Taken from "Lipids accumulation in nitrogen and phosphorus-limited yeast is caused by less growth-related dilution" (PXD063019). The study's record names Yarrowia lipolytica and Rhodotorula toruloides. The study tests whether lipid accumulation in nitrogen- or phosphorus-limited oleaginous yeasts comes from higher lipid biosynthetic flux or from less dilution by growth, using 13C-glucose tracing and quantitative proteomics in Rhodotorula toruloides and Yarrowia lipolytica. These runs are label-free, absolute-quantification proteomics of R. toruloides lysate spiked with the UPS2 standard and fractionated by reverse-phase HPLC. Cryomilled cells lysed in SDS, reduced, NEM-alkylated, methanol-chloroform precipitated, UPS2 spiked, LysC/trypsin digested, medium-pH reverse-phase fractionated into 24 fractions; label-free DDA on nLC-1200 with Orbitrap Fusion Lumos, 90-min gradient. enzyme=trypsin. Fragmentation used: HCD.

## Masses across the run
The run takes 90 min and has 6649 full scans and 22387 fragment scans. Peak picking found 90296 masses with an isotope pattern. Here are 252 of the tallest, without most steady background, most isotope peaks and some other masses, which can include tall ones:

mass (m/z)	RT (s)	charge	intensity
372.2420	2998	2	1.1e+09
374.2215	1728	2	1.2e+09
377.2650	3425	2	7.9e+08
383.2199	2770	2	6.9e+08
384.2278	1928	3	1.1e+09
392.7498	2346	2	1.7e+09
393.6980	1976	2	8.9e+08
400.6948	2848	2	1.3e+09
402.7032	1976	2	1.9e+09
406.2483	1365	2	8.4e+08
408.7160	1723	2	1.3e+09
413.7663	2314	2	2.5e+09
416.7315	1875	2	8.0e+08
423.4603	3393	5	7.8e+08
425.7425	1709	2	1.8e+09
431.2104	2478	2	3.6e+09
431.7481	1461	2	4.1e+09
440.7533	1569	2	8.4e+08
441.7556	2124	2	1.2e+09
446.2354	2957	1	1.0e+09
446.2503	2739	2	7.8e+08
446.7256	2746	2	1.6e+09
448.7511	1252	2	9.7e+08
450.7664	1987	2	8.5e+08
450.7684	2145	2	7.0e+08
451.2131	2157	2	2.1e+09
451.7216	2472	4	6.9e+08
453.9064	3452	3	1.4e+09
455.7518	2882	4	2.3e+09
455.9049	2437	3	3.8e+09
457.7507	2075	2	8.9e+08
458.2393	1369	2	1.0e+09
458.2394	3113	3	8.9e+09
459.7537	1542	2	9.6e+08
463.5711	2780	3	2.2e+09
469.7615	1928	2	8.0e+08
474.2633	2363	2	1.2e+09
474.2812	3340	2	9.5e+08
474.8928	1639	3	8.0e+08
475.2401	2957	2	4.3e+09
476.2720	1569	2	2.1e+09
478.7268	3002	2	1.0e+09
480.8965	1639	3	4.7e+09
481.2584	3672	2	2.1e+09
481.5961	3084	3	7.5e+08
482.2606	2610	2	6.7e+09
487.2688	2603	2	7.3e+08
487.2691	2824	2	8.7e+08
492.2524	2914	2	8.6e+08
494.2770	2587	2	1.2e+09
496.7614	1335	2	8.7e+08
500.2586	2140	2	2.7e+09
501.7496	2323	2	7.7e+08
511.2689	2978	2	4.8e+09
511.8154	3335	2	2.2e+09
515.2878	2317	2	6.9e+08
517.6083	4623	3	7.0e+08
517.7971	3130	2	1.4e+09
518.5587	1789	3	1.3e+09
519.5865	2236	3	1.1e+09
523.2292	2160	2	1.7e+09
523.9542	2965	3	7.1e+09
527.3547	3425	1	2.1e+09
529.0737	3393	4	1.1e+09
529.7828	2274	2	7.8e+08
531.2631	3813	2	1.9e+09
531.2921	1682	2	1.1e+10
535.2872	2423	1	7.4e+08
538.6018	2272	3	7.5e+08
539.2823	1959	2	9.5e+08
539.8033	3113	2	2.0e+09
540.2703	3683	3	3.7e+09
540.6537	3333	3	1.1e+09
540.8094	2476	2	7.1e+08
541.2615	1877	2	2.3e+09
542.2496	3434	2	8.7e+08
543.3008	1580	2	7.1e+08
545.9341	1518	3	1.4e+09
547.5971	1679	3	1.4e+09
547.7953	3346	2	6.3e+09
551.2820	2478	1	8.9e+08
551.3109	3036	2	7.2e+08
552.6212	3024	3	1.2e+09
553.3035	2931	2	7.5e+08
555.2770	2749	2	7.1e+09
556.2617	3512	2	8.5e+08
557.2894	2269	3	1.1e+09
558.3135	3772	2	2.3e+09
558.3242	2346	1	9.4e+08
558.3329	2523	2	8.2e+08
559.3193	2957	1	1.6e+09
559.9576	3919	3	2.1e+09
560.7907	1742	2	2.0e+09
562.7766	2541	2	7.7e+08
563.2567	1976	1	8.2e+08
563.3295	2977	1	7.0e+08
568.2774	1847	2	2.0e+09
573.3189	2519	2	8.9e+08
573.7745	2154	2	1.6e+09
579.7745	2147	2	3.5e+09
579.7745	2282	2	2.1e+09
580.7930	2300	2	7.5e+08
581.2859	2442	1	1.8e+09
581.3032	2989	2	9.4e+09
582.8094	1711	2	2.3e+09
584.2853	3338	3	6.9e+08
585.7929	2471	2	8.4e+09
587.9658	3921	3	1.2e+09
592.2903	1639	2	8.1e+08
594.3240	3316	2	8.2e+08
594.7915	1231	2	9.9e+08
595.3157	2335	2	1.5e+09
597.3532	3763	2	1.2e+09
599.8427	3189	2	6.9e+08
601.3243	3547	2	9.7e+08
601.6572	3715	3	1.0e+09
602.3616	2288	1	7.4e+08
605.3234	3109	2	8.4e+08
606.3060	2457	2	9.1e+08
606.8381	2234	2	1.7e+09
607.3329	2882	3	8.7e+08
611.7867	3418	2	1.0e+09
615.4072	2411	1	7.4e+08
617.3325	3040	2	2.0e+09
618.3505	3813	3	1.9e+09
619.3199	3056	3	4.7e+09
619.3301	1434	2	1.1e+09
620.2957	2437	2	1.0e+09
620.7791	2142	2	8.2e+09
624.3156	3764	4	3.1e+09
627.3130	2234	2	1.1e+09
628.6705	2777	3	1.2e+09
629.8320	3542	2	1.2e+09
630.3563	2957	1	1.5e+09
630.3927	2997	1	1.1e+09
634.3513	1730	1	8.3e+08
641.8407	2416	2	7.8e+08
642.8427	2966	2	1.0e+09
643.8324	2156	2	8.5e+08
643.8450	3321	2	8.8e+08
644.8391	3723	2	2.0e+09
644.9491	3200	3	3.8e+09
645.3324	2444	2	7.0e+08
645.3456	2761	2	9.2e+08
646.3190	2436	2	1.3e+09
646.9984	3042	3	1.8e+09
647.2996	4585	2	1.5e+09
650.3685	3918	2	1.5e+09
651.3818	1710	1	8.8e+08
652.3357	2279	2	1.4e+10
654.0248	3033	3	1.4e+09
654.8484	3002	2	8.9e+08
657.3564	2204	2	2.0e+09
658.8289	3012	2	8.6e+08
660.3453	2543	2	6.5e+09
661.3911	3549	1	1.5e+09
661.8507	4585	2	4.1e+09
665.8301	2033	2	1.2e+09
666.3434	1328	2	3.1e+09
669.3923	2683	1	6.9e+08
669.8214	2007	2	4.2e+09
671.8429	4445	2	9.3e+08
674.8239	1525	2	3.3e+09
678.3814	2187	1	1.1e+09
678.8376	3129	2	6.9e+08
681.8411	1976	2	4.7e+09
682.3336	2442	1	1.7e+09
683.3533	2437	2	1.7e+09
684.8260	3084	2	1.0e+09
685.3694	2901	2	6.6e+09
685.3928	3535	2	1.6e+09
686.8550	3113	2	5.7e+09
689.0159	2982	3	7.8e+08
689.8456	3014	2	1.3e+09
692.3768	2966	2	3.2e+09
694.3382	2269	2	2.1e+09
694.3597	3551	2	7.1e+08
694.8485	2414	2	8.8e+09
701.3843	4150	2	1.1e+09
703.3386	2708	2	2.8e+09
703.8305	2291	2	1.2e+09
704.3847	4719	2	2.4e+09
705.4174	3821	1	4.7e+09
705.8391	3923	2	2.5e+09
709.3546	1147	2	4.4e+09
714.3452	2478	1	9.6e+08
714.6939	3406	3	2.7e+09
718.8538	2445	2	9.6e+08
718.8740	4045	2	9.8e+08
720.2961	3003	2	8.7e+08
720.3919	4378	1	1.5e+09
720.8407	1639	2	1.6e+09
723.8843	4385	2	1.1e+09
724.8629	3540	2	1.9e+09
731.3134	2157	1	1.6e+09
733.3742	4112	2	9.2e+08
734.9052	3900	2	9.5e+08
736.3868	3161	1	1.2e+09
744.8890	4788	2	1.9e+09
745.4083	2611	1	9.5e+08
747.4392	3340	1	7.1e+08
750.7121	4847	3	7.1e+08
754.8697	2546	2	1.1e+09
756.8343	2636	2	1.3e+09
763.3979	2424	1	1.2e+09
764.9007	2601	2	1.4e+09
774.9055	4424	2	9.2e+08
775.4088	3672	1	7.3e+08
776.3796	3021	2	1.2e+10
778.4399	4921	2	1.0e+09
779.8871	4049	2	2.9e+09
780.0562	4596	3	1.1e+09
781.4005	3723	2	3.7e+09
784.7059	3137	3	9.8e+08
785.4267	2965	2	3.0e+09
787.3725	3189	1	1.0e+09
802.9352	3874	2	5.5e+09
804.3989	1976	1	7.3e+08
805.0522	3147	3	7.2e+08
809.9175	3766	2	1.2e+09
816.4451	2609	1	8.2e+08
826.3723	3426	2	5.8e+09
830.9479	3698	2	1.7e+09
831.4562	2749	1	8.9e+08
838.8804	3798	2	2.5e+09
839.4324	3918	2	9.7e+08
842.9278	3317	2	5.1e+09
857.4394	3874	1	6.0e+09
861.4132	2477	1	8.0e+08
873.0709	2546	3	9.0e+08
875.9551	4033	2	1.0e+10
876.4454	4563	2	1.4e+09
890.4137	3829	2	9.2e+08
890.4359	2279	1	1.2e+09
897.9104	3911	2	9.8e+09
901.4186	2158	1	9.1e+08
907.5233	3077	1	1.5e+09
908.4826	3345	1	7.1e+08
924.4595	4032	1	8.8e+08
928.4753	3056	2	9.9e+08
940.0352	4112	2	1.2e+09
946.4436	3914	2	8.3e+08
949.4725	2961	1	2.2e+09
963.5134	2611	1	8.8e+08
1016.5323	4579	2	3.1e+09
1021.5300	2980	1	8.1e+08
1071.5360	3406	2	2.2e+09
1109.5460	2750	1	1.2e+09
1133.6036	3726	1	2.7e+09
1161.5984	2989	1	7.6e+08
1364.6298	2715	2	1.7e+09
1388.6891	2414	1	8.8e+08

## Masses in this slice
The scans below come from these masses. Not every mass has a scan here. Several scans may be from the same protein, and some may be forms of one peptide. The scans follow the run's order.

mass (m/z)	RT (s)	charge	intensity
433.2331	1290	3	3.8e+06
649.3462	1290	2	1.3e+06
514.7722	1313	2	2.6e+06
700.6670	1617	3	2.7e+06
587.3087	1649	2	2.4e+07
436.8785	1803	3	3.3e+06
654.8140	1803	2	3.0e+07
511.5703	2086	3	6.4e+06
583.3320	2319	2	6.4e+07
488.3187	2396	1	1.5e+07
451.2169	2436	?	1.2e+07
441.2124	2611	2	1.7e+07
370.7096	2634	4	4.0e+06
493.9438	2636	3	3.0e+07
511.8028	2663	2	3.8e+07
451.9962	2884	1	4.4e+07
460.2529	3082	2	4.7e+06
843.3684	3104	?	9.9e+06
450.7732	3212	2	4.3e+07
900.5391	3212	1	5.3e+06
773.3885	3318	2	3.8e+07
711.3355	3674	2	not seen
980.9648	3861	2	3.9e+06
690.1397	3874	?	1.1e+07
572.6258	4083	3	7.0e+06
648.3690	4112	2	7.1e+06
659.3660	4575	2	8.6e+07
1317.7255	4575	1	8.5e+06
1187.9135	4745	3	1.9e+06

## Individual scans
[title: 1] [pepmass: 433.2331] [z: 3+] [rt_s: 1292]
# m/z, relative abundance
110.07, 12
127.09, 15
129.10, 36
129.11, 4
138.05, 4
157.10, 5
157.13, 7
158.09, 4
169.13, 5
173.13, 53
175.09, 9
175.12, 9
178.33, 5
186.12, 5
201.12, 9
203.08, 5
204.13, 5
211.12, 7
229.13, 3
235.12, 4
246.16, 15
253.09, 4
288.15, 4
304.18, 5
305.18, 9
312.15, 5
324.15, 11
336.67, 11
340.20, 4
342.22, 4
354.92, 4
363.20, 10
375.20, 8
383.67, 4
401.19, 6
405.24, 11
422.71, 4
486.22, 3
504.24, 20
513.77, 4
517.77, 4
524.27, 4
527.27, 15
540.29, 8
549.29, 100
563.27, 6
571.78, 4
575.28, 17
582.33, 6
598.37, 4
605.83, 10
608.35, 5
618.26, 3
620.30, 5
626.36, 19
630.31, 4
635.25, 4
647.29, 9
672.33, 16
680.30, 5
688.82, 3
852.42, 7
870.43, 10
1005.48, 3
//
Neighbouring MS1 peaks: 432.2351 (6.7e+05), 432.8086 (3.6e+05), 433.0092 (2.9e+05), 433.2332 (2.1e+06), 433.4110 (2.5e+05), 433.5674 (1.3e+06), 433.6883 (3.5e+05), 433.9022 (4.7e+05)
Matches:
  SLARPTPAEEAR | almost certain, 99%
Fragment annotation: 129.11 is R immonium, 158.09 is y1-NH3, 173.13 is a2, 175.12 is y1, 201.12 is b2, 229.13 is y2-NH3, 246.16 is y2, 336.67 is y6 2+, 375.20 is y3, 504.24 is y4, 513.77 is y9 2+, 540.29 is y10-H2O 2+, 549.29 is y10 2+, 575.28 is y5, 598.37 is a6, 605.83 is y11 2+, 608.35 is b6-H2O, 626.36 is b6, 672.33 is y6, 852.42 is y8-H2O, 870.43 is y8

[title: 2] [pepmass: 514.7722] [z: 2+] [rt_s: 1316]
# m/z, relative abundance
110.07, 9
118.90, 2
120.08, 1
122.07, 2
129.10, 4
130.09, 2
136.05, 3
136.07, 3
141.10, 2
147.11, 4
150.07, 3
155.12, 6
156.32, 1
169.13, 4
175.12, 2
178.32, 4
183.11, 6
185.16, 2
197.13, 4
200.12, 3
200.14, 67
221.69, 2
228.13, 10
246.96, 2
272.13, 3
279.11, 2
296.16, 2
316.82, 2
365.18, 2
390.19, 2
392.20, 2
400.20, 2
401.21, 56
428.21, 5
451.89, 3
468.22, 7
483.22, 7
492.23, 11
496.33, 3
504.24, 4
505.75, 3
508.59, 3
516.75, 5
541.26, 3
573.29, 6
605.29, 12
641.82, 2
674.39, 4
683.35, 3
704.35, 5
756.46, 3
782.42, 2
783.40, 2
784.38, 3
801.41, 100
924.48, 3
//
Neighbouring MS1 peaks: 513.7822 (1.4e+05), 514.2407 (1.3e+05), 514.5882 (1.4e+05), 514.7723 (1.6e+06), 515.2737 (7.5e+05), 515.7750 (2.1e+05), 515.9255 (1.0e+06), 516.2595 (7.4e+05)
Matches:
  NIPVTNENK | almost certain, 98%
Fragment annotation: 129.10 is y1-H2O, 130.09 is y1-NH3, 147.11 is y1, 169.13 is internal PV-CO, 197.13 is internal PV, 200.14 is a2, 228.13 is b2, 390.19 is y3, 392.20 is y7-H2O 2+, 401.21 is y7 2+, 504.24 is y4, 541.26 is internal PVTNE, 605.29 is y5, 704.35 is y6, 783.40 is y7-H2O, 784.38 is y7-NH3, 801.41 is y7

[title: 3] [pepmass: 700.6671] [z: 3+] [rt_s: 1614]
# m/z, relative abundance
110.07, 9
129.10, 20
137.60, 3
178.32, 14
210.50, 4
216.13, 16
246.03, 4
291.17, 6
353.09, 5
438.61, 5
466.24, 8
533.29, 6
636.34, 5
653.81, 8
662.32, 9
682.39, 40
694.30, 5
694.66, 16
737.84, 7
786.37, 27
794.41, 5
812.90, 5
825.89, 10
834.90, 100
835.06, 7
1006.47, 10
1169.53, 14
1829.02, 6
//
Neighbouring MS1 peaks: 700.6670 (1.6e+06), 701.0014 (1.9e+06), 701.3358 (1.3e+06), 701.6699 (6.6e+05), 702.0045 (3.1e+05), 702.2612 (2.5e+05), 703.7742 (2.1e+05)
Matches:
  DTSKPPPAHYTQEDIEGSK | almost certain, 99%
Fragment annotation: 110.07 is H immonium, 129.10 is y1-H2O, 216.13 is y2-H2O, 291.17 is y3, 466.24 is b9 2+, 533.29 is y5, 662.32 is b12 2+, 694.66 is p-H2O 3+, 737.84 is y13 2+, 786.37 is y14 2+, 794.41 is b8, 825.89 is y15-H2O 2+, 834.90 is y15 2+, 1006.47 is y9, 1169.53 is y10

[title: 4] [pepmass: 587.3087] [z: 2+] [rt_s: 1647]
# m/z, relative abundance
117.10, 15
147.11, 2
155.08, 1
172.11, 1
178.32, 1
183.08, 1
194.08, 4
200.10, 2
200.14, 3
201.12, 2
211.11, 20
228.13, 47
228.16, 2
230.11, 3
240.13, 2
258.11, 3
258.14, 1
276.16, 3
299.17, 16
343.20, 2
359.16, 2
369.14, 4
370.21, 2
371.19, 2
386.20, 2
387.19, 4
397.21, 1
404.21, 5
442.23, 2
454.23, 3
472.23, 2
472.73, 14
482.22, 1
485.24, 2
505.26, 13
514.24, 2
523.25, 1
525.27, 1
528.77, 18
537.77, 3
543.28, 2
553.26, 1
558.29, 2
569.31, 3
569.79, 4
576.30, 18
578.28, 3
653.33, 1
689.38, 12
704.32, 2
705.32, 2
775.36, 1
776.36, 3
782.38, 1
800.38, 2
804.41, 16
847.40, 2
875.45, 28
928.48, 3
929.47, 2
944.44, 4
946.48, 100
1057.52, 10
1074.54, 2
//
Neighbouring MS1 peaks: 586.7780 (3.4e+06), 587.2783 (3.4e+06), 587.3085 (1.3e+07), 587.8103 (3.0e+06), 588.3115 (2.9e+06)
Matches:
  VQAADIATQEK | almost certain, 99%
Fragment annotation: 147.11 is y1, 172.11 is internal QA-CO, 200.10 is internal QA, 200.14 is a2, 211.11 is b2-NH3, 228.13 is b2, 230.11 is internal TQ, 258.11 is internal QE, 258.14 is y2-H2O, 276.16 is y2, 299.17 is b3, 359.16 is internal TQE, 370.21 is b4, 371.19 is internal AADI, 386.20 is y3-H2O, 387.19 is y3-NH3, 404.21 is y3, 485.24 is b5, 505.26 is y4, 528.77 is y10-H2O 2+, 537.77 is y10 2+, 558.29 is y5-H2O, 576.30 is y5, 689.38 is y6, 804.41 is y7, 875.45 is y8, 928.48 is y9-H2O, 929.47 is y9-NH3, 946.48 is y9, 1057.52 is y10-NH3, 1074.54 is y10

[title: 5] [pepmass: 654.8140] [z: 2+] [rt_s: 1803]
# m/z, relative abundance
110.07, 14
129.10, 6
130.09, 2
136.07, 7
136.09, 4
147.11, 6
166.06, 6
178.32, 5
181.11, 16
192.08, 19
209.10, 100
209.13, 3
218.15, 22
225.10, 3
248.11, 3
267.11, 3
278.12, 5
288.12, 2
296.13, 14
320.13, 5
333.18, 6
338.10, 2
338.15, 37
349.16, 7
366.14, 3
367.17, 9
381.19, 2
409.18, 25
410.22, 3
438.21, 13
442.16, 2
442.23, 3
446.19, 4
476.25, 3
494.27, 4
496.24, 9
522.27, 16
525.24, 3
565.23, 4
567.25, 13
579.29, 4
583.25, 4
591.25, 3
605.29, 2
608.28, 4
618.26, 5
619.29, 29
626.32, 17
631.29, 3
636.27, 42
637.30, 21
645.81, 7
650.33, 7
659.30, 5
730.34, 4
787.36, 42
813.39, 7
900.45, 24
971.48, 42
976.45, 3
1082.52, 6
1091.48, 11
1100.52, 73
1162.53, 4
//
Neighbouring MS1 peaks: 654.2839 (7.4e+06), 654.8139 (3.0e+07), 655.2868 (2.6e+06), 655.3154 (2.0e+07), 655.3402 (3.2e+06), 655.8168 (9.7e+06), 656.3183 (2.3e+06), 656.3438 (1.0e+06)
Matches:
  AHEAIGAYYDAK | almost certain, 99%
Fragment annotation: 110.07 is H immonium, 129.10 is y1-H2O, 130.09 is y1-NH3, 136.07 is Y immonium, 147.11 is y1, 181.11 is a2, 209.10 is b2, 218.15 is y2, 267.11 is internal HE, 320.13 is b3-H2O, 333.18 is y3, 338.15 is b3, 381.19 is a4, 409.18 is b4, 442.16 is internal YYD, 494.27 is a5, 496.24 is y4, 522.27 is b5, 579.29 is b6, 619.29 is y11 2+, 645.81 is p-H2O 2+, 650.33 is b7, 659.30 is y5, 730.34 is y6, 787.36 is y7, 813.39 is b8, 900.45 is y8, 971.48 is y9, 976.45 is b9, 1082.52 is y10-H2O, 1091.48 is b10, 1100.52 is y10

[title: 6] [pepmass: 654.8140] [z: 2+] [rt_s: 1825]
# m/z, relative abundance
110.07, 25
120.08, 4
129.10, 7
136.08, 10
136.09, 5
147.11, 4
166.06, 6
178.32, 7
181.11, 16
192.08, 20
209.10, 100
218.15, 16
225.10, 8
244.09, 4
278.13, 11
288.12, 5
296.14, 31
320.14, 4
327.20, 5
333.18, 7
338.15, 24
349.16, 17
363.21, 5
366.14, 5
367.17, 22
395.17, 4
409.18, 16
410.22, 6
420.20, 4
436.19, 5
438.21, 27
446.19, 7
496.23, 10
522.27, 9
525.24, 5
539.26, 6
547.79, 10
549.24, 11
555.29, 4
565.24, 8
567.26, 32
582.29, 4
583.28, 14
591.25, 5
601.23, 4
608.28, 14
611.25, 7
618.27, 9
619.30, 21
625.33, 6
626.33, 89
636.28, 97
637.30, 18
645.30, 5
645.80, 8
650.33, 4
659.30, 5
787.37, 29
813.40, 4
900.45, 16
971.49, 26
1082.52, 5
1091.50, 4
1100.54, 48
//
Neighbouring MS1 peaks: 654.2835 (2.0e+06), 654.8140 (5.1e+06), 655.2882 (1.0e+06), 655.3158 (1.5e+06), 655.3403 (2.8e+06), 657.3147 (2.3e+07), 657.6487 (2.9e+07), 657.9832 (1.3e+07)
Same precursor as scan 5 and at about the same time. Shared peaks include that scan's y2, y3, y5, y7, y8, y9, y10 and y11 2+.
Matches:
  AHEAIGAYYDAK | almost certain, 99%
Fragment annotation: 110.07 is H immonium, 129.10 is y1-H2O, 136.08 is Y immonium, 147.11 is y1, 181.11 is a2, 209.10 is b2, 218.15 is y2, 320.14 is b3-H2O, 333.18 is y3, 338.15 is b3, 409.18 is b4, 522.27 is b5, 619.30 is y11 2+, 645.80 is p-H2O 2+, 650.33 is b7, 659.30 is y5, 787.37 is y7, 813.40 is b8, 900.45 is y8, 971.49 is y9, 1082.52 is y10-H2O, 1091.50 is b10, 1100.54 is y10

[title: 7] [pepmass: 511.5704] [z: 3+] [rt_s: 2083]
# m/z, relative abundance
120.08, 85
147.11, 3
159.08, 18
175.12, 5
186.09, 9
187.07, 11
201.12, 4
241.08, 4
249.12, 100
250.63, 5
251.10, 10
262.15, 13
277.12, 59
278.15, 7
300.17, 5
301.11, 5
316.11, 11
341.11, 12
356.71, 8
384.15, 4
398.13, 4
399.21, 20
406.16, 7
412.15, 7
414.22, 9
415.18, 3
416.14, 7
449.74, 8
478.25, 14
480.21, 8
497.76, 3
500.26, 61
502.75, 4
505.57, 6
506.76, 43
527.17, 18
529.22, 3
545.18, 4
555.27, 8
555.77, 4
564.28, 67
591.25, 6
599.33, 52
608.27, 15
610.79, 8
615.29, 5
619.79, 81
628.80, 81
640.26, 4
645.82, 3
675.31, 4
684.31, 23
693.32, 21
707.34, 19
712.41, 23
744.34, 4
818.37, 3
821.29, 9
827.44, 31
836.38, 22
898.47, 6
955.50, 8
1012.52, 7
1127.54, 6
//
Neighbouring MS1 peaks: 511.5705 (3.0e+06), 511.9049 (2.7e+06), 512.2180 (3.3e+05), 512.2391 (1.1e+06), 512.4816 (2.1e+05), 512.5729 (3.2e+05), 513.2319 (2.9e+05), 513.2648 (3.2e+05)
Matches:
  FEEN[+0.9840]GGADIVTHSR | almost certain, 99%
Fragment annotation: 120.08 is F immonium, 159.08 is internal AD-CO, 175.12 is y1, 187.07 is internal AD, 201.12 is internal VT, 249.12 is a2, 250.63 is y4 2+, 262.15 is y2, 277.12 is b2, 300.17 is y5 2+, 301.11 is internal N[+0.9840]GGA, 356.71 is y6 2+, 399.21 is y3, 406.16 is b3, 414.22 is y7 2+, 449.74 is y8 2+, 478.25 is y9 2+, 497.76 is y10-H2O 2+, 500.26 is y4, 505.57 is p-H2O 3+, 506.76 is y10 2+, 555.27 is y11-H2O 2+, 555.77 is y11-NH3 2+, 564.28 is y11 2+, 599.33 is y5, 619.79 is y12-H2O 2+, 628.80 is y12 2+, 684.31 is y13-H2O 2+, 693.32 is y13 2+, 712.41 is y6, 821.29 is b8, 827.44 is y7, 898.47 is y8, 955.50 is y9, 1012.52 is y10, 1127.54 is y11

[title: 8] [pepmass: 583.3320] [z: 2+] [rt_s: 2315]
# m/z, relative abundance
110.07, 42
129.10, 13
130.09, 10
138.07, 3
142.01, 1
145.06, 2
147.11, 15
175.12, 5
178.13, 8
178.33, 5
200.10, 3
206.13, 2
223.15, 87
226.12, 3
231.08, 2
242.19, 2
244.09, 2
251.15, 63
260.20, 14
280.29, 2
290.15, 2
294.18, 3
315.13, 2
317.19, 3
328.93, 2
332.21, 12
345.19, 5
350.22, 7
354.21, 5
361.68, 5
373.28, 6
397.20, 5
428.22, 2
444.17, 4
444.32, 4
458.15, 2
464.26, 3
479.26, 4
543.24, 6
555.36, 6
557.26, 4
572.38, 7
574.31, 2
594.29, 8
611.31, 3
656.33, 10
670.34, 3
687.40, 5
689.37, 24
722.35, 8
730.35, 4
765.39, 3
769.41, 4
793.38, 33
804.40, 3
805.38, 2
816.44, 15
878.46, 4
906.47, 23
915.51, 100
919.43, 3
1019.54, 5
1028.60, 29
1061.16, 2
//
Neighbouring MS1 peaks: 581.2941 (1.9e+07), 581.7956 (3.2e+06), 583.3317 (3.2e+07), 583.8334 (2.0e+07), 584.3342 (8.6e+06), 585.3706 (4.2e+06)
Matches:
  HIVEDQALLK | almost certain, 99%
Fragment annotation: 110.07 is H immonium, 129.10 is y1-H2O, 130.09 is y1-NH3, 147.11 is y1, 200.10 is internal QA, 223.15 is a2, 242.19 is y2-H2O, 244.09 is internal DQ, 251.15 is b2, 260.20 is y2, 315.13 is internal DQA, 332.21 is b3-H2O, 350.22 is b3, 361.68 is b6 2+, 373.28 is y3, 397.20 is b7 2+, 428.22 is internal DQAL, 444.17 is internal EDQA, 444.32 is y4, 479.26 is b4, 555.36 is y5-NH3, 572.38 is y5, 594.29 is b5, 687.40 is y6, 722.35 is b6, 765.39 is a7, 793.38 is b7, 816.44 is y7, 906.47 is b8, 915.51 is y8, 1019.54 is b9, 1028.60 is y9

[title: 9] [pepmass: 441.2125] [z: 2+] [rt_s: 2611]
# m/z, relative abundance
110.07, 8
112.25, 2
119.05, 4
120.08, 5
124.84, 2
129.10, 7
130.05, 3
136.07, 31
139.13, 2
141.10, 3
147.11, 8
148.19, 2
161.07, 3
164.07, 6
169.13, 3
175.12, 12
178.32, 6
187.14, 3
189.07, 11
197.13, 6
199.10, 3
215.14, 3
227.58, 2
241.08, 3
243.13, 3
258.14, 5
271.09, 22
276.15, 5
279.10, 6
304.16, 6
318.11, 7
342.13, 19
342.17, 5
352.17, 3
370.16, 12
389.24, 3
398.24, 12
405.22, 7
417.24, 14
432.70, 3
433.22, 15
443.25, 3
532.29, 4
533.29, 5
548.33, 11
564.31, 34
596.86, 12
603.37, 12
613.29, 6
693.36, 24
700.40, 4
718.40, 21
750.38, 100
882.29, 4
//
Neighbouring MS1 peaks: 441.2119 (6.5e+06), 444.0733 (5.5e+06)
Matches:
  MGEFLER | almost certain, 99%
Fragment annotation: 120.08 is F immonium, 161.07 is a2, 175.12 is y1, 189.07 is b2, 215.14 is internal LE-CO, 243.13 is internal LE, 304.16 is y2, 318.11 is b3, 417.24 is y3, 432.70 is p-NH3 2+, 564.31 is y4, 693.36 is y5, 750.38 is y6

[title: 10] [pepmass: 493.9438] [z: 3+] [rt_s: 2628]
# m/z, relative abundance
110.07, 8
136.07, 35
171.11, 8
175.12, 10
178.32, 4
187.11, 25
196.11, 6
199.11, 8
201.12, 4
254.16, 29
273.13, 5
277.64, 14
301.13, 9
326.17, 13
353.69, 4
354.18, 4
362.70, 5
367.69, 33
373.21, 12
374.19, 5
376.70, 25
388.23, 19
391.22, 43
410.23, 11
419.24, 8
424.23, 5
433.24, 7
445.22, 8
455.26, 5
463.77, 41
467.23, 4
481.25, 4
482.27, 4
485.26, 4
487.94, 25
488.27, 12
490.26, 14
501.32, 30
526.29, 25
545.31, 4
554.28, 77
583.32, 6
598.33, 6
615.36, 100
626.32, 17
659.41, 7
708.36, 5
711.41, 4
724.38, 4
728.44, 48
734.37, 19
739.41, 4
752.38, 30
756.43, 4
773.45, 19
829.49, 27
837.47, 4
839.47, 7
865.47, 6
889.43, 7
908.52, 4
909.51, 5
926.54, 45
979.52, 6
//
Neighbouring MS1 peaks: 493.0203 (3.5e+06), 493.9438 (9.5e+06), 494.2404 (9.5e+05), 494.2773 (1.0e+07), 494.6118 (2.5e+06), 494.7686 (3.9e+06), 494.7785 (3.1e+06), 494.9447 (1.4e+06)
Matches:
  RPHYPTINLNVR | almost certain, 99%
Fragment annotation: 110.07 is H immonium, 136.07 is Y immonium, 171.11 is internal PT-CO, 175.12 is y1, 187.11 is b3-H2O 2+, 196.11 is b3 2+, 199.11 is internal PT, 254.16 is b2, 273.13 is internal HY-CO, 277.64 is b4 2+, 301.13 is internal HY, 326.17 is b5 2+, 367.69 is b6-H2O 2+, 373.21 is b3-H2O, 374.19 is b3-NH3, 376.70 is b6 2+, 388.23 is y3, 391.22 is b3, 424.23 is b7-H2O 2+, 433.24 is b7 2+, 455.26 is y8-NH3 2+, 463.77 is y8 2+, 481.25 is b8-H2O 2+, 487.94 is p-H2O 3+, 488.27 is p-NH3 3+, 490.26 is b8 2+, 501.32 is y4, 526.29 is a4, 545.31 is y9 2+, 554.28 is b4, 598.33 is y5-NH3, 615.36 is y5, 711.41 is y6-NH3, 728.44 is y6, 734.37 is b6-H2O, 752.38 is b6, 829.49 is y7, 837.47 is a7, 865.47 is b7, 908.52 is y8-H2O, 909.51 is y8-NH3, 926.54 is y8, 979.52 is b8

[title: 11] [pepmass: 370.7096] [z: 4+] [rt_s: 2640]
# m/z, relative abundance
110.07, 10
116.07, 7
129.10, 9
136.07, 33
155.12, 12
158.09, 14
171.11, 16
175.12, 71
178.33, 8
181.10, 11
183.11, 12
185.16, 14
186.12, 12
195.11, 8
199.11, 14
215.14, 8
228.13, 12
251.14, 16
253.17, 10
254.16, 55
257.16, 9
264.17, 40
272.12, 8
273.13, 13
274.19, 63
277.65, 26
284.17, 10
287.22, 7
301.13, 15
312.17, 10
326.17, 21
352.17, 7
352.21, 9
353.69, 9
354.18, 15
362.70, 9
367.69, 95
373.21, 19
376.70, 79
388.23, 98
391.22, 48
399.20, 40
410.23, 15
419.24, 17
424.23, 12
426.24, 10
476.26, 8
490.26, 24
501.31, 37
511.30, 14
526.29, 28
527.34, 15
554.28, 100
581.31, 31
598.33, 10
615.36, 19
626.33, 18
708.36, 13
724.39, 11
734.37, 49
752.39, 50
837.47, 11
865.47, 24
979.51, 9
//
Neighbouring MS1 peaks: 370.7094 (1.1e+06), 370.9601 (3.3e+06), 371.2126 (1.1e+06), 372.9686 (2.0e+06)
Same neutral mass as scan 10, in a different charge state and at about the same time. The peaks in common include that scan's b6 2+, b7, b8, b8 2+, y1, y3, y4 and y5.
Matches:
  RPHYPTINLNVR | almost certain, 99%
Fragment annotation: 110.07 is H immonium, 136.07 is Y immonium, 158.09 is y1-NH3, 171.11 is internal PT-CO, 175.12 is y1, 181.10 is internal PT-H2O, 199.11 is internal PT, 215.14 is internal TI, 228.13 is internal IN, 254.16 is b2, 257.16 is y2-NH3, 273.13 is internal HY-CO, 274.19 is y2, 277.65 is b4 2+, 301.13 is internal HY, 326.17 is b5 2+, 367.69 is b6-H2O 2+, 373.21 is b3-H2O, 376.70 is b6 2+, 388.23 is y3, 391.22 is b3, 424.23 is b7-H2O 2+, 490.26 is b8 2+, 501.31 is y4, 526.29 is a4, 554.28 is b4, 598.33 is y5-NH3, 615.36 is y5, 724.39 is a6, 734.37 is b6-H2O, 752.39 is b6, 837.47 is a7, 865.47 is b7, 979.51 is b8

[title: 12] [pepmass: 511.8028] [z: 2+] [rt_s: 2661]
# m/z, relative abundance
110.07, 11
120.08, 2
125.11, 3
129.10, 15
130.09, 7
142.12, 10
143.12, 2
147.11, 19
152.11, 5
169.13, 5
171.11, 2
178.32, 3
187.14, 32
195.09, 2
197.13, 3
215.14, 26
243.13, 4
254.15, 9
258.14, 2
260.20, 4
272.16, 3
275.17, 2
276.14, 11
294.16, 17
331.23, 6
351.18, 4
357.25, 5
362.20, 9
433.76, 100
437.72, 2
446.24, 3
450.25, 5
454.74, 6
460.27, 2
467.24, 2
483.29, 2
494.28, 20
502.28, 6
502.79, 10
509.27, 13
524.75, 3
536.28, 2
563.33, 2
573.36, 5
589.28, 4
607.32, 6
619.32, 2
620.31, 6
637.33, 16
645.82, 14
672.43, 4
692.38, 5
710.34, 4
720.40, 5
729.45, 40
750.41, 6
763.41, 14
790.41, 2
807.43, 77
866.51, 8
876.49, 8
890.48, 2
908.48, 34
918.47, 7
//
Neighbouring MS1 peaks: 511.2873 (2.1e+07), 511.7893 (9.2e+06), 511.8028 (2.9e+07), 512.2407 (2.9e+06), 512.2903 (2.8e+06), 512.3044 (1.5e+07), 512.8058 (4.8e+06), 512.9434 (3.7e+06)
Matches:
  GVHGVLEALK | almost certain, 99%
Fragment annotation: 110.07 is H immonium, 129.10 is a2, 130.09 is y1-NH3, 147.11 is y1, 195.09 is internal HG, 215.14 is internal LE-CO, 243.13 is internal LE, 260.20 is y2, 276.14 is b3-H2O, 294.16 is b3, 331.23 is y3, 351.18 is b4, 433.76 is y8 2+, 450.25 is b5, 460.27 is y4, 483.29 is y9 2+, 502.79 is p-H2O 2+, 563.33 is b6, 573.36 is y5, 672.43 is y6, 692.38 is b7, 729.45 is y7, 763.41 is b8, 866.51 is y8, 876.49 is b9

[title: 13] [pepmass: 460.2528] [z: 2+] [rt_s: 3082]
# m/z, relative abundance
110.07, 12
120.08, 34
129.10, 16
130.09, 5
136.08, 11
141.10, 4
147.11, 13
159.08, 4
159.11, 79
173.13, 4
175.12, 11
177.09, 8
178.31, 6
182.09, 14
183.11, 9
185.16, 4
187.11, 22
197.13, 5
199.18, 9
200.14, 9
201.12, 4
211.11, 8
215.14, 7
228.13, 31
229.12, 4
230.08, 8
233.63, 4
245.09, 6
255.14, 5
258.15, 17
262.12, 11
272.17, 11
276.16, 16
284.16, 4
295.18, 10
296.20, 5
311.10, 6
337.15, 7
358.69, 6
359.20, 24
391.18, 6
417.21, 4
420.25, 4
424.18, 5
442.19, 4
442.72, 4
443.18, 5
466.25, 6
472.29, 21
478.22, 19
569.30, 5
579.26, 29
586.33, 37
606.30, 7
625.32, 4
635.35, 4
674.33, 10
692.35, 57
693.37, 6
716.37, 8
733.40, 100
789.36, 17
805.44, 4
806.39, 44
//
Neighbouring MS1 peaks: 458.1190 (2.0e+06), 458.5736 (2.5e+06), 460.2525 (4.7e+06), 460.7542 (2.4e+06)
Matches:
  SVFNLSPR | almost certain, 98%
Fragment annotation: 120.08 is F immonium, 159.11 is a2, 173.13 is internal LS-CO, 175.12 is y1, 183.11 is internal LS-H2O, 187.11 is b2, 201.12 is internal LS, 228.13 is y4-NH3 2+, 255.14 is y2-NH3, 262.12 is internal FN, 272.17 is y2, 358.69 is y6-NH3 2+, 359.20 is y3, 472.29 is y4, 569.30 is y5-NH3, 586.33 is y5, 716.37 is y6-NH3, 733.40 is y6

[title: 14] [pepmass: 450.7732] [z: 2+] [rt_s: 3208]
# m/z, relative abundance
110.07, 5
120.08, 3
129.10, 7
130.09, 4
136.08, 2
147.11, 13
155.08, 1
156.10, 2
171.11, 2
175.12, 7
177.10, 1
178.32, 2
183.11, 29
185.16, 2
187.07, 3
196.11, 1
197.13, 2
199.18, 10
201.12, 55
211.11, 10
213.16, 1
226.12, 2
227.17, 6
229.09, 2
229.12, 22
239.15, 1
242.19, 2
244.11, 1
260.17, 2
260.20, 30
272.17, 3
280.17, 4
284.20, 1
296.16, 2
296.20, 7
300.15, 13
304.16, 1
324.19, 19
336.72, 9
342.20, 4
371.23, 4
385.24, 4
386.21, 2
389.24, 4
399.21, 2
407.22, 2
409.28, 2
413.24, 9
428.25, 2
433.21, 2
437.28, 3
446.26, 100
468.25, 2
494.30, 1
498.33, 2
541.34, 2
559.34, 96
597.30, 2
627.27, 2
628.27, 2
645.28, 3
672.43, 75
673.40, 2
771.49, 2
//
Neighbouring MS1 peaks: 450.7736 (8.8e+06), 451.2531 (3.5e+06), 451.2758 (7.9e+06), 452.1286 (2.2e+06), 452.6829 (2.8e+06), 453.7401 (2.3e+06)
Matches:
  EVILGELK | almost certain, 98%
Fragment annotation: 129.10 is y1-H2O, 130.09 is y1-NH3, 147.11 is y1, 171.11 is internal LG, 185.16 is internal VI-CO, 187.07 is internal GE, 199.18 is internal IL-CO, 201.12 is a2, 211.11 is b2-H2O, 213.16 is internal VI, 227.17 is internal IL, 229.12 is b2, 242.19 is y2-H2O, 260.20 is y2, 280.17 is y5 2+, 284.20 is internal ILG, 300.15 is internal LGE, 324.19 is b3-H2O, 336.72 is y6 2+, 342.20 is b3, 371.23 is y3-H2O, 389.24 is y3, 413.24 is internal ILGE, 428.25 is y4-H2O, 437.28 is b4-H2O, 446.26 is y4, 494.30 is b5-H2O, 541.34 is y5-H2O, 559.34 is y5, 672.43 is y6, 771.49 is y7

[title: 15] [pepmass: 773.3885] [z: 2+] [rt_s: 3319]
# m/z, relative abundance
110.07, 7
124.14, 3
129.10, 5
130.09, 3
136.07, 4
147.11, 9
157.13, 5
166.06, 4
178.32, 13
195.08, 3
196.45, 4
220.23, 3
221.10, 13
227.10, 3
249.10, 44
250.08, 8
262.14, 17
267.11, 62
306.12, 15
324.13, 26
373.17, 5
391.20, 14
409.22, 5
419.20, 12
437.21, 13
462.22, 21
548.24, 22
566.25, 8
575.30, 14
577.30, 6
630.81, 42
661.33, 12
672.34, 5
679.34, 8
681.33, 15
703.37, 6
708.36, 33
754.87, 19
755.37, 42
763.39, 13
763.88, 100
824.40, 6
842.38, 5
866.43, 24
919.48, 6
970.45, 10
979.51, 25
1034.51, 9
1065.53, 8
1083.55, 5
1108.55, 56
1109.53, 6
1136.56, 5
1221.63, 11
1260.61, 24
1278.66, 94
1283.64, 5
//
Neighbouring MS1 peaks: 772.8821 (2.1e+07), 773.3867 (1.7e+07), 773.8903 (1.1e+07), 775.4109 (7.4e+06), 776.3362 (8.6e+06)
Matches:
  EHGIELYQLAEDK picked at isotope +1 | highly likely, 90%
Fragment annotation: 110.07 is H immonium, 129.10 is y1-H2O, 130.09 is y1-NH3, 136.07 is Y immonium, 147.11 is y1, 249.10 is b2-H2O, 262.14 is y2, 267.11 is b2, 306.12 is b3-H2O, 324.13 is b3, 373.17 is y3-H2O, 409.22 is a4, 419.20 is b4-H2O, 437.21 is b4, 462.22 is y4, 548.24 is b5-H2O, 566.25 is b5, 575.30 is y5, 661.33 is b6-H2O, 679.34 is b6, 703.37 is y6, 708.36 is y12 2+, 763.88 is p-H2O 2+, 824.40 is b7-H2O, 866.43 is y7, 970.45 is b8, 979.51 is y8, 1065.53 is b9-H2O, 1083.55 is b9, 1108.55 is y9, 1136.56 is b10-H2O, 1221.63 is y10, 1278.66 is y11, 1283.64 is b11

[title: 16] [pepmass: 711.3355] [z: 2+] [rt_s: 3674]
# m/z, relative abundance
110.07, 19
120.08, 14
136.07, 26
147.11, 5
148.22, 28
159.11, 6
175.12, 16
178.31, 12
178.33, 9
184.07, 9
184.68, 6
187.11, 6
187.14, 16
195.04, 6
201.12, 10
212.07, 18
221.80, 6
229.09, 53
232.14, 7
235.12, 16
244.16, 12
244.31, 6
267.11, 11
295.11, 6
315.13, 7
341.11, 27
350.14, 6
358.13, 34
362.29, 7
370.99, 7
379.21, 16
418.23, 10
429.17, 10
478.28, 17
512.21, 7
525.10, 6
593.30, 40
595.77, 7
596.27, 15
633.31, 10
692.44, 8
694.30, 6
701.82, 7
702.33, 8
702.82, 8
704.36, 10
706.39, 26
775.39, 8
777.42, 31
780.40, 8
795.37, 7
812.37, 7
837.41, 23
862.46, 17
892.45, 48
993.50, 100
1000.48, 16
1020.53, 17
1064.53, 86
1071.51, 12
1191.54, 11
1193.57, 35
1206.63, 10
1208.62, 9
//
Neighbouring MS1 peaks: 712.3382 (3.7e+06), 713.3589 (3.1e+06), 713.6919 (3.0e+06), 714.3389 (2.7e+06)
Matches:
  NNEATDAIDVFGR | almost certain, 99%
Fragment annotation: 120.08 is F immonium, 175.12 is y1, 212.07 is b2-NH3, 229.09 is b2, 232.14 is y2, 315.13 is internal NEA, 341.11 is b3-NH3, 358.13 is b3, 379.21 is y3, 429.17 is b4, 478.28 is y4, 512.21 is b5-H2O, 593.30 is y5, 702.33 is p-H2O 2+, 702.82 is p-NH3 2+, 706.39 is y6, 777.42 is y7, 892.45 is y8, 993.50 is y9, 1064.53 is y10, 1193.57 is y11

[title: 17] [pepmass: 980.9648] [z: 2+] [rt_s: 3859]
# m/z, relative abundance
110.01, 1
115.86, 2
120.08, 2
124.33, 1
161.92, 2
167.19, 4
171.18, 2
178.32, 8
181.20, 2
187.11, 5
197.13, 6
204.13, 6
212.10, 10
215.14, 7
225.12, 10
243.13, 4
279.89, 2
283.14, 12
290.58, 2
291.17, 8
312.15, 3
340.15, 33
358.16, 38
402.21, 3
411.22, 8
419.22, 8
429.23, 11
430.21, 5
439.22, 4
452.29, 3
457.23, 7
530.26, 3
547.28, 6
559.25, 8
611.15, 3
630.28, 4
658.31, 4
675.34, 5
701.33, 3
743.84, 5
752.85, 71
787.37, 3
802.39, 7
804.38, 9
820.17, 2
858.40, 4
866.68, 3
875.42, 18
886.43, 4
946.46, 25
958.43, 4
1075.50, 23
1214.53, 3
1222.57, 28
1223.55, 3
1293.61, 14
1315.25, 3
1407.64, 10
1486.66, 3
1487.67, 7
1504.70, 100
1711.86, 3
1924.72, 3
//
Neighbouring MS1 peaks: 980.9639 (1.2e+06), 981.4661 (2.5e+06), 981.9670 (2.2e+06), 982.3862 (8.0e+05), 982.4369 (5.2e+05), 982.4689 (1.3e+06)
Matches:
  ELDVPNAFEAAEQQGASGK | almost certain, 99%
Fragment annotation: 120.08 is F immonium, 187.11 is y2-NH3, 197.13 is internal VP, 204.13 is y2, 212.10 is internal PN, 215.14 is a2, 225.12 is b2-H2O, 243.13 is b2, 283.14 is internal PNA, 291.17 is y3, 312.15 is internal DVP, 340.15 is b3-H2O, 358.16 is b3, 419.22 is y5, 429.23 is a4, 430.21 is internal PNAF, 439.22 is b4-H2O, 457.23 is b4, 530.26 is y6-NH3, 547.28 is y6, 559.25 is internal PNAFE, 630.28 is internal PNAFEA, 658.31 is y7-NH3, 675.34 is y7, 743.84 is y15-H2O 2+, 752.85 is y15 2+, 802.39 is y16 2+, 804.38 is y8, 858.40 is y9-NH3, 875.42 is y9, 886.43 is b8, 946.46 is y10, 1075.50 is y11, 1222.57 is y12, 1293.61 is y13, 1407.64 is y14, 1487.67 is y15-NH3, 1504.70 is y15

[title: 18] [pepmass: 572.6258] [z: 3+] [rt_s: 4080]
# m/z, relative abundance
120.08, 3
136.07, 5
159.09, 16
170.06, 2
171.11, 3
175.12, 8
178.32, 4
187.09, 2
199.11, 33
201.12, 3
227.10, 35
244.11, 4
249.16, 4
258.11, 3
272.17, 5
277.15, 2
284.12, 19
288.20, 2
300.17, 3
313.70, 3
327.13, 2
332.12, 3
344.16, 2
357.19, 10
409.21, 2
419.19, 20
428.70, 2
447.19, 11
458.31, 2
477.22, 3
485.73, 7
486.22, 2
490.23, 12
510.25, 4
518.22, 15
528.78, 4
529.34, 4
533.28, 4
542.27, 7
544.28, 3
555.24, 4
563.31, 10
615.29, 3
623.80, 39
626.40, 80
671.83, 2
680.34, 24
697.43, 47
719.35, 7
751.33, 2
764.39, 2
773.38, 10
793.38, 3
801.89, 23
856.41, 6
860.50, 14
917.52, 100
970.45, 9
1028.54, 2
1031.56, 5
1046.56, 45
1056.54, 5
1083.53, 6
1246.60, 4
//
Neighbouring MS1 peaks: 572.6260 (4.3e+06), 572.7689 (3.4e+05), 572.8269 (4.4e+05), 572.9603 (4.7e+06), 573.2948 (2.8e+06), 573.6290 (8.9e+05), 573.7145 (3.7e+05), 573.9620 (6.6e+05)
Matches:
  LGWIYINHGEWATR | almost certain, 99%
Fragment annotation: 136.07 is Y immonium, 159.09 is W immonium, 171.11 is b2, 175.12 is y1, 357.19 is b3, 477.22 is y8-NH3 2+, 485.73 is y8 2+, 533.28 is y4, 542.27 is y9 2+, 615.29 is y10-NH3 2+, 623.80 is y10 2+, 671.83 is y11-NH3 2+, 680.34 is y11 2+, 719.35 is y6, 773.38 is y12 2+, 793.38 is y13-NH3 2+, 801.89 is y13 2+, 856.41 is y7, 970.45 is y8, 1083.53 is y9, 1246.60 is y10

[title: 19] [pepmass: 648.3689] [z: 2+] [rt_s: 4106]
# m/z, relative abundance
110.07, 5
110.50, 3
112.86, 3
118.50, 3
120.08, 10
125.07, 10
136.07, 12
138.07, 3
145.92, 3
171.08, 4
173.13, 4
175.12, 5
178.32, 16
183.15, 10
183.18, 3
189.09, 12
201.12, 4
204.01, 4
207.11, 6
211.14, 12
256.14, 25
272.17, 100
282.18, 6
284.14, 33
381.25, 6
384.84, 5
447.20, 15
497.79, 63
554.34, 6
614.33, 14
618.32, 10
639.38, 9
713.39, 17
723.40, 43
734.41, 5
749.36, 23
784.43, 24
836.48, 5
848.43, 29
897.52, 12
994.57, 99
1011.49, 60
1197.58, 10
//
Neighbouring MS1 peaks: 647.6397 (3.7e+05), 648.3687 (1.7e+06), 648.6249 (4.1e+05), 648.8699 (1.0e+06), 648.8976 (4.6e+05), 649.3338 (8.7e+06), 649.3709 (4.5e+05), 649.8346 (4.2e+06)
Matches:
  TSIPLAVLNDPR | almost certain, 99%
Fragment annotation: 171.08 is b2-H2O, 175.12 is y1, 183.15 is internal IP-CO, 189.09 is b2, 201.12 is internal SI, 211.14 is internal IP, 272.17 is y2, 282.18 is internal PLA, 381.25 is internal PLAV, 497.79 is y9 2+, 614.33 is y5, 713.39 is y6, 784.43 is y7, 897.52 is y8, 994.57 is y9

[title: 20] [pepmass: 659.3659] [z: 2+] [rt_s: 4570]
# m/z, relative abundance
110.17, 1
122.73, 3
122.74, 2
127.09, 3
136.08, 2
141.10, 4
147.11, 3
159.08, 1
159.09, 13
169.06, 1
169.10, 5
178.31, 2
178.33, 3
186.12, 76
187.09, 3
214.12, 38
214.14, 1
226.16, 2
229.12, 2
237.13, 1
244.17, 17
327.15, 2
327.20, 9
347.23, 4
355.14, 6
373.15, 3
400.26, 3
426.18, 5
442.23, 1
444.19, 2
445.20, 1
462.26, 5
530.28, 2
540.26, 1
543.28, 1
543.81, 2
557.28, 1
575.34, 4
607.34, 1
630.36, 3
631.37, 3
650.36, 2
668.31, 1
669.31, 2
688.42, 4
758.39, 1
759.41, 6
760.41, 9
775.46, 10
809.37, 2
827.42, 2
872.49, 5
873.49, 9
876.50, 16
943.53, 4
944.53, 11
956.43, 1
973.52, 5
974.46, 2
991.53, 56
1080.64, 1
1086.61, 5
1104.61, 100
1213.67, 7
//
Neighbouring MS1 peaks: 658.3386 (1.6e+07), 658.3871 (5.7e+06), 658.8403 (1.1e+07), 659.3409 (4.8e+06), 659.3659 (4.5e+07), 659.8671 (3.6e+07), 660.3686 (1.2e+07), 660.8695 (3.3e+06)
Matches:
  NVIDTSLLDSIK | almost certain, 99%
Fragment annotation: 147.11 is y1, 186.12 is a2, 214.12 is b2, 229.12 is internal ID, 327.20 is b3, 347.23 is y3, 442.23 is b4, 462.26 is y4, 543.81 is y10-H2O 2+, 575.34 is y5, 650.36 is p-H2O 2+, 688.42 is y6, 775.46 is y7, 876.50 is y8, 973.52 is y9-H2O, 991.53 is y9, 1086.61 is y10-H2O, 1104.61 is y10
Probable second peptide in the scan: EGWALEMVGVPK (2+), giving 244.17 is y2, 373.15 is b3, 400.26 is y4, 444.19 is b4, 630.36 is y6, 759.41 is y7, 872.49 is y8, 943.53 is y9

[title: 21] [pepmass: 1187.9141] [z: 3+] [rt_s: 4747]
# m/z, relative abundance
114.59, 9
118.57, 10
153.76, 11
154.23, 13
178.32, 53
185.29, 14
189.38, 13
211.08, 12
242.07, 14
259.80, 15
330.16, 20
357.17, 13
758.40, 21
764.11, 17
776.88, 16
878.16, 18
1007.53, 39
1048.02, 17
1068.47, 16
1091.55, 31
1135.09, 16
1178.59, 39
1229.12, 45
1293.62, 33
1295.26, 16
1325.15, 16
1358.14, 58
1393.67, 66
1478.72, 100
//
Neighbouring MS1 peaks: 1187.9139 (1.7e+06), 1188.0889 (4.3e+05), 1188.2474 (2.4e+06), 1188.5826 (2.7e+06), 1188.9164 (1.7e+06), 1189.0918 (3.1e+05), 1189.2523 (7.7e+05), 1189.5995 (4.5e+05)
Matches:
  TLDYLGLAEETSSSGGGTNESLLTSAPLHASGVNGR | highly likely, 90%
Fragment annotation: 330.16 is b3, 758.40 is b7-H2O, 1007.53 is y10, 1048.02 is y22 2+, 1091.55 is y23 2+, 1178.59 is y25 2+, 1229.12 is y26 2+, 1293.62 is b12, 1358.14 is y28 2+, 1393.67 is y29 2+, 1478.72 is y31 2+

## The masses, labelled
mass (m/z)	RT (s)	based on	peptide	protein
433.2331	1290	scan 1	SLARPTPAEEAR	KRI1-like family C-terminal-domain containing protein (A0A0K3CK79)
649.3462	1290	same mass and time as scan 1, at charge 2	SLARPTPAEEAR	KRI1-like family C-terminal-domain containing protein (A0A0K3CK79)
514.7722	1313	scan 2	NIPVTNENK	HECT-type E3 ubiquitin transferase (A0A0K3CEP6)
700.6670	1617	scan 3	DTSKPPPAHYTQEDIEGSK	BY PROTMAP: gi|472588149|gb|EMS25621.1| NAD dependent oxidoreductase [Rhodosporidium toruloides NP11] gi|647395935|emb|CDR37846.1| RHTO0S03e00276g1_1 [Rhodosporidium toruloides] (A0A0K3CI78)
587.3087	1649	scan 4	VQAADIATQEK	Uncharacterized protein (A0A0K3CRV8)
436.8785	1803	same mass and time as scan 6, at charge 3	AHEAIGAYYDAK	BY PROTMAP: gi|472588149|gb|EMS25621.1| NAD dependent oxidoreductase [Rhodosporidium toruloides NP11] gi|647395935|emb|CDR37846.1| RHTO0S03e00276g1_1 [Rhodosporidium toruloides] (A0A0K3CI78)
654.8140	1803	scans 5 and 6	AHEAIGAYYDAK	BY PROTMAP: gi|472588149|gb|EMS25621.1| NAD dependent oxidoreductase [Rhodosporidium toruloides NP11] gi|647395935|emb|CDR37846.1| RHTO0S03e00276g1_1 [Rhodosporidium toruloides] (A0A0K3CI78)
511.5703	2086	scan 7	FEEN[+0.9840]GGADIVTHSR	KRI1-like family C-terminal-domain containing protein (A0A0K3CK79)
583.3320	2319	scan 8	HIVEDQALLK	HECT-type E3 ubiquitin transferase (A0A0K3CEP6)
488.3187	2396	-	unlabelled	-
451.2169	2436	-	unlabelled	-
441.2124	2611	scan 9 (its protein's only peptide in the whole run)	MGEFLER	Mannose-6-phosphate isomerase (A0A0K3CJB9) (rests on one peptide)
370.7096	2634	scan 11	RPHYPTINLNVR	HECT-type E3 ubiquitin transferase (A0A0K3CEP6)
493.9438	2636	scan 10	RPHYPTINLNVR	HECT-type E3 ubiquitin transferase (A0A0K3CEP6)
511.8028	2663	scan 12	GVHGVLEALK	HECT-type E3 ubiquitin transferase (A0A0K3CEP6)
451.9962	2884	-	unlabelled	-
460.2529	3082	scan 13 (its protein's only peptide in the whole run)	SVFNLSPR	Uncharacterized protein (A0A2T0A2G8) (rests on one peptide)
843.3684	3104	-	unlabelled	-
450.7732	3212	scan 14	EVILGELK	HECT-type E3 ubiquitin transferase (A0A0K3CEP6)
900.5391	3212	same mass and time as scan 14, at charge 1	EVILGELK	HECT-type E3 ubiquitin transferase (A0A0K3CEP6)
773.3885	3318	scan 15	EHGIELYQLAEDK picked at isotope +1	HECT-type E3 ubiquitin transferase (A0A0K3CEP6)
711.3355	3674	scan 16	NNEATDAIDVFGR	HECT-type E3 ubiquitin transferase (A0A0K3CEP6)
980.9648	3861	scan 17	ELDVPNAFEAAEQQGASGK	Uncharacterized protein (A0A0K3CRV8)
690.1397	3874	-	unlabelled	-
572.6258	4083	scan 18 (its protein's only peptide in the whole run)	LGWIYINHGEWATR	Uncharacterized protein (A0A0K3CQ82) (rests on one peptide)
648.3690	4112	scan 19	TSIPLAVLNDPR	FGENESH: predicted gene_7.252 protein (A0A0K3CLC9)
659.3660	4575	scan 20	NVIDTSLLDSIK	HECT-type E3 ubiquitin transferase (A0A0K3CEP6)
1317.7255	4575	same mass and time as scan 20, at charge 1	NVIDTSLLDSIK	HECT-type E3 ubiquitin transferase (A0A0K3CEP6)
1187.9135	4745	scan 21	TLDYLGLAEETSSSGGGTNESLLTSAPLHASGVNGR	FGENESH: predicted gene_7.252 protein (A0A0K3CLC9)

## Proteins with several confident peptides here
- Scans 1 and 7: 2 peptides of KRI1-like family C-terminal-domain containing protein (FGENESH: predicted gene_9.304, A0A0K3CK79). These scans cover residues 158-169 and 316-329 of its 688 residues.
- Scans 2, 8, 10, 11, 12, 14, 15, 16 and 20: 8 peptides of HECT-type E3 ubiquitin transferase (FGENESH: predicted gene_6.181, A0A0K3CEP6). These scans cover residues 174-186, 590-601, 732-741, 812-824, 1730-1739, 3253-3260, 3456-3467 and 3640-3648 of its 3819 residues.
- Scans 3, 5 and 6: 2 peptides of BY PROTMAP: gi|472588149|gb|EMS25621.1| NAD dependent oxidoreductase [Rhodosporidium toruloides NP11] gi|647395935|emb|CDR37846.1| RHTO0S03e00276g1_1 [Rhodosporidium toruloides] (FGENESH: predicted gene_8.43, A0A0K3CI78). These scans cover residues 114-132 and 134-145 of its 251 residues.
- Scans 4 and 17: 2 peptides of Uncharacterized protein (FGENESH: predicted gene_17.176, A0A0K3CRV8). These scans cover residues 633-643 and 748-766 of its 1186 residues.
- Scans 19 and 21: 2 peptides of FGENESH: predicted gene_7.252 protein (FGENESH: predicted gene_7.252, A0A0K3CLC9). These scans cover residues 231-266 and 832-843 of its 1375 residues.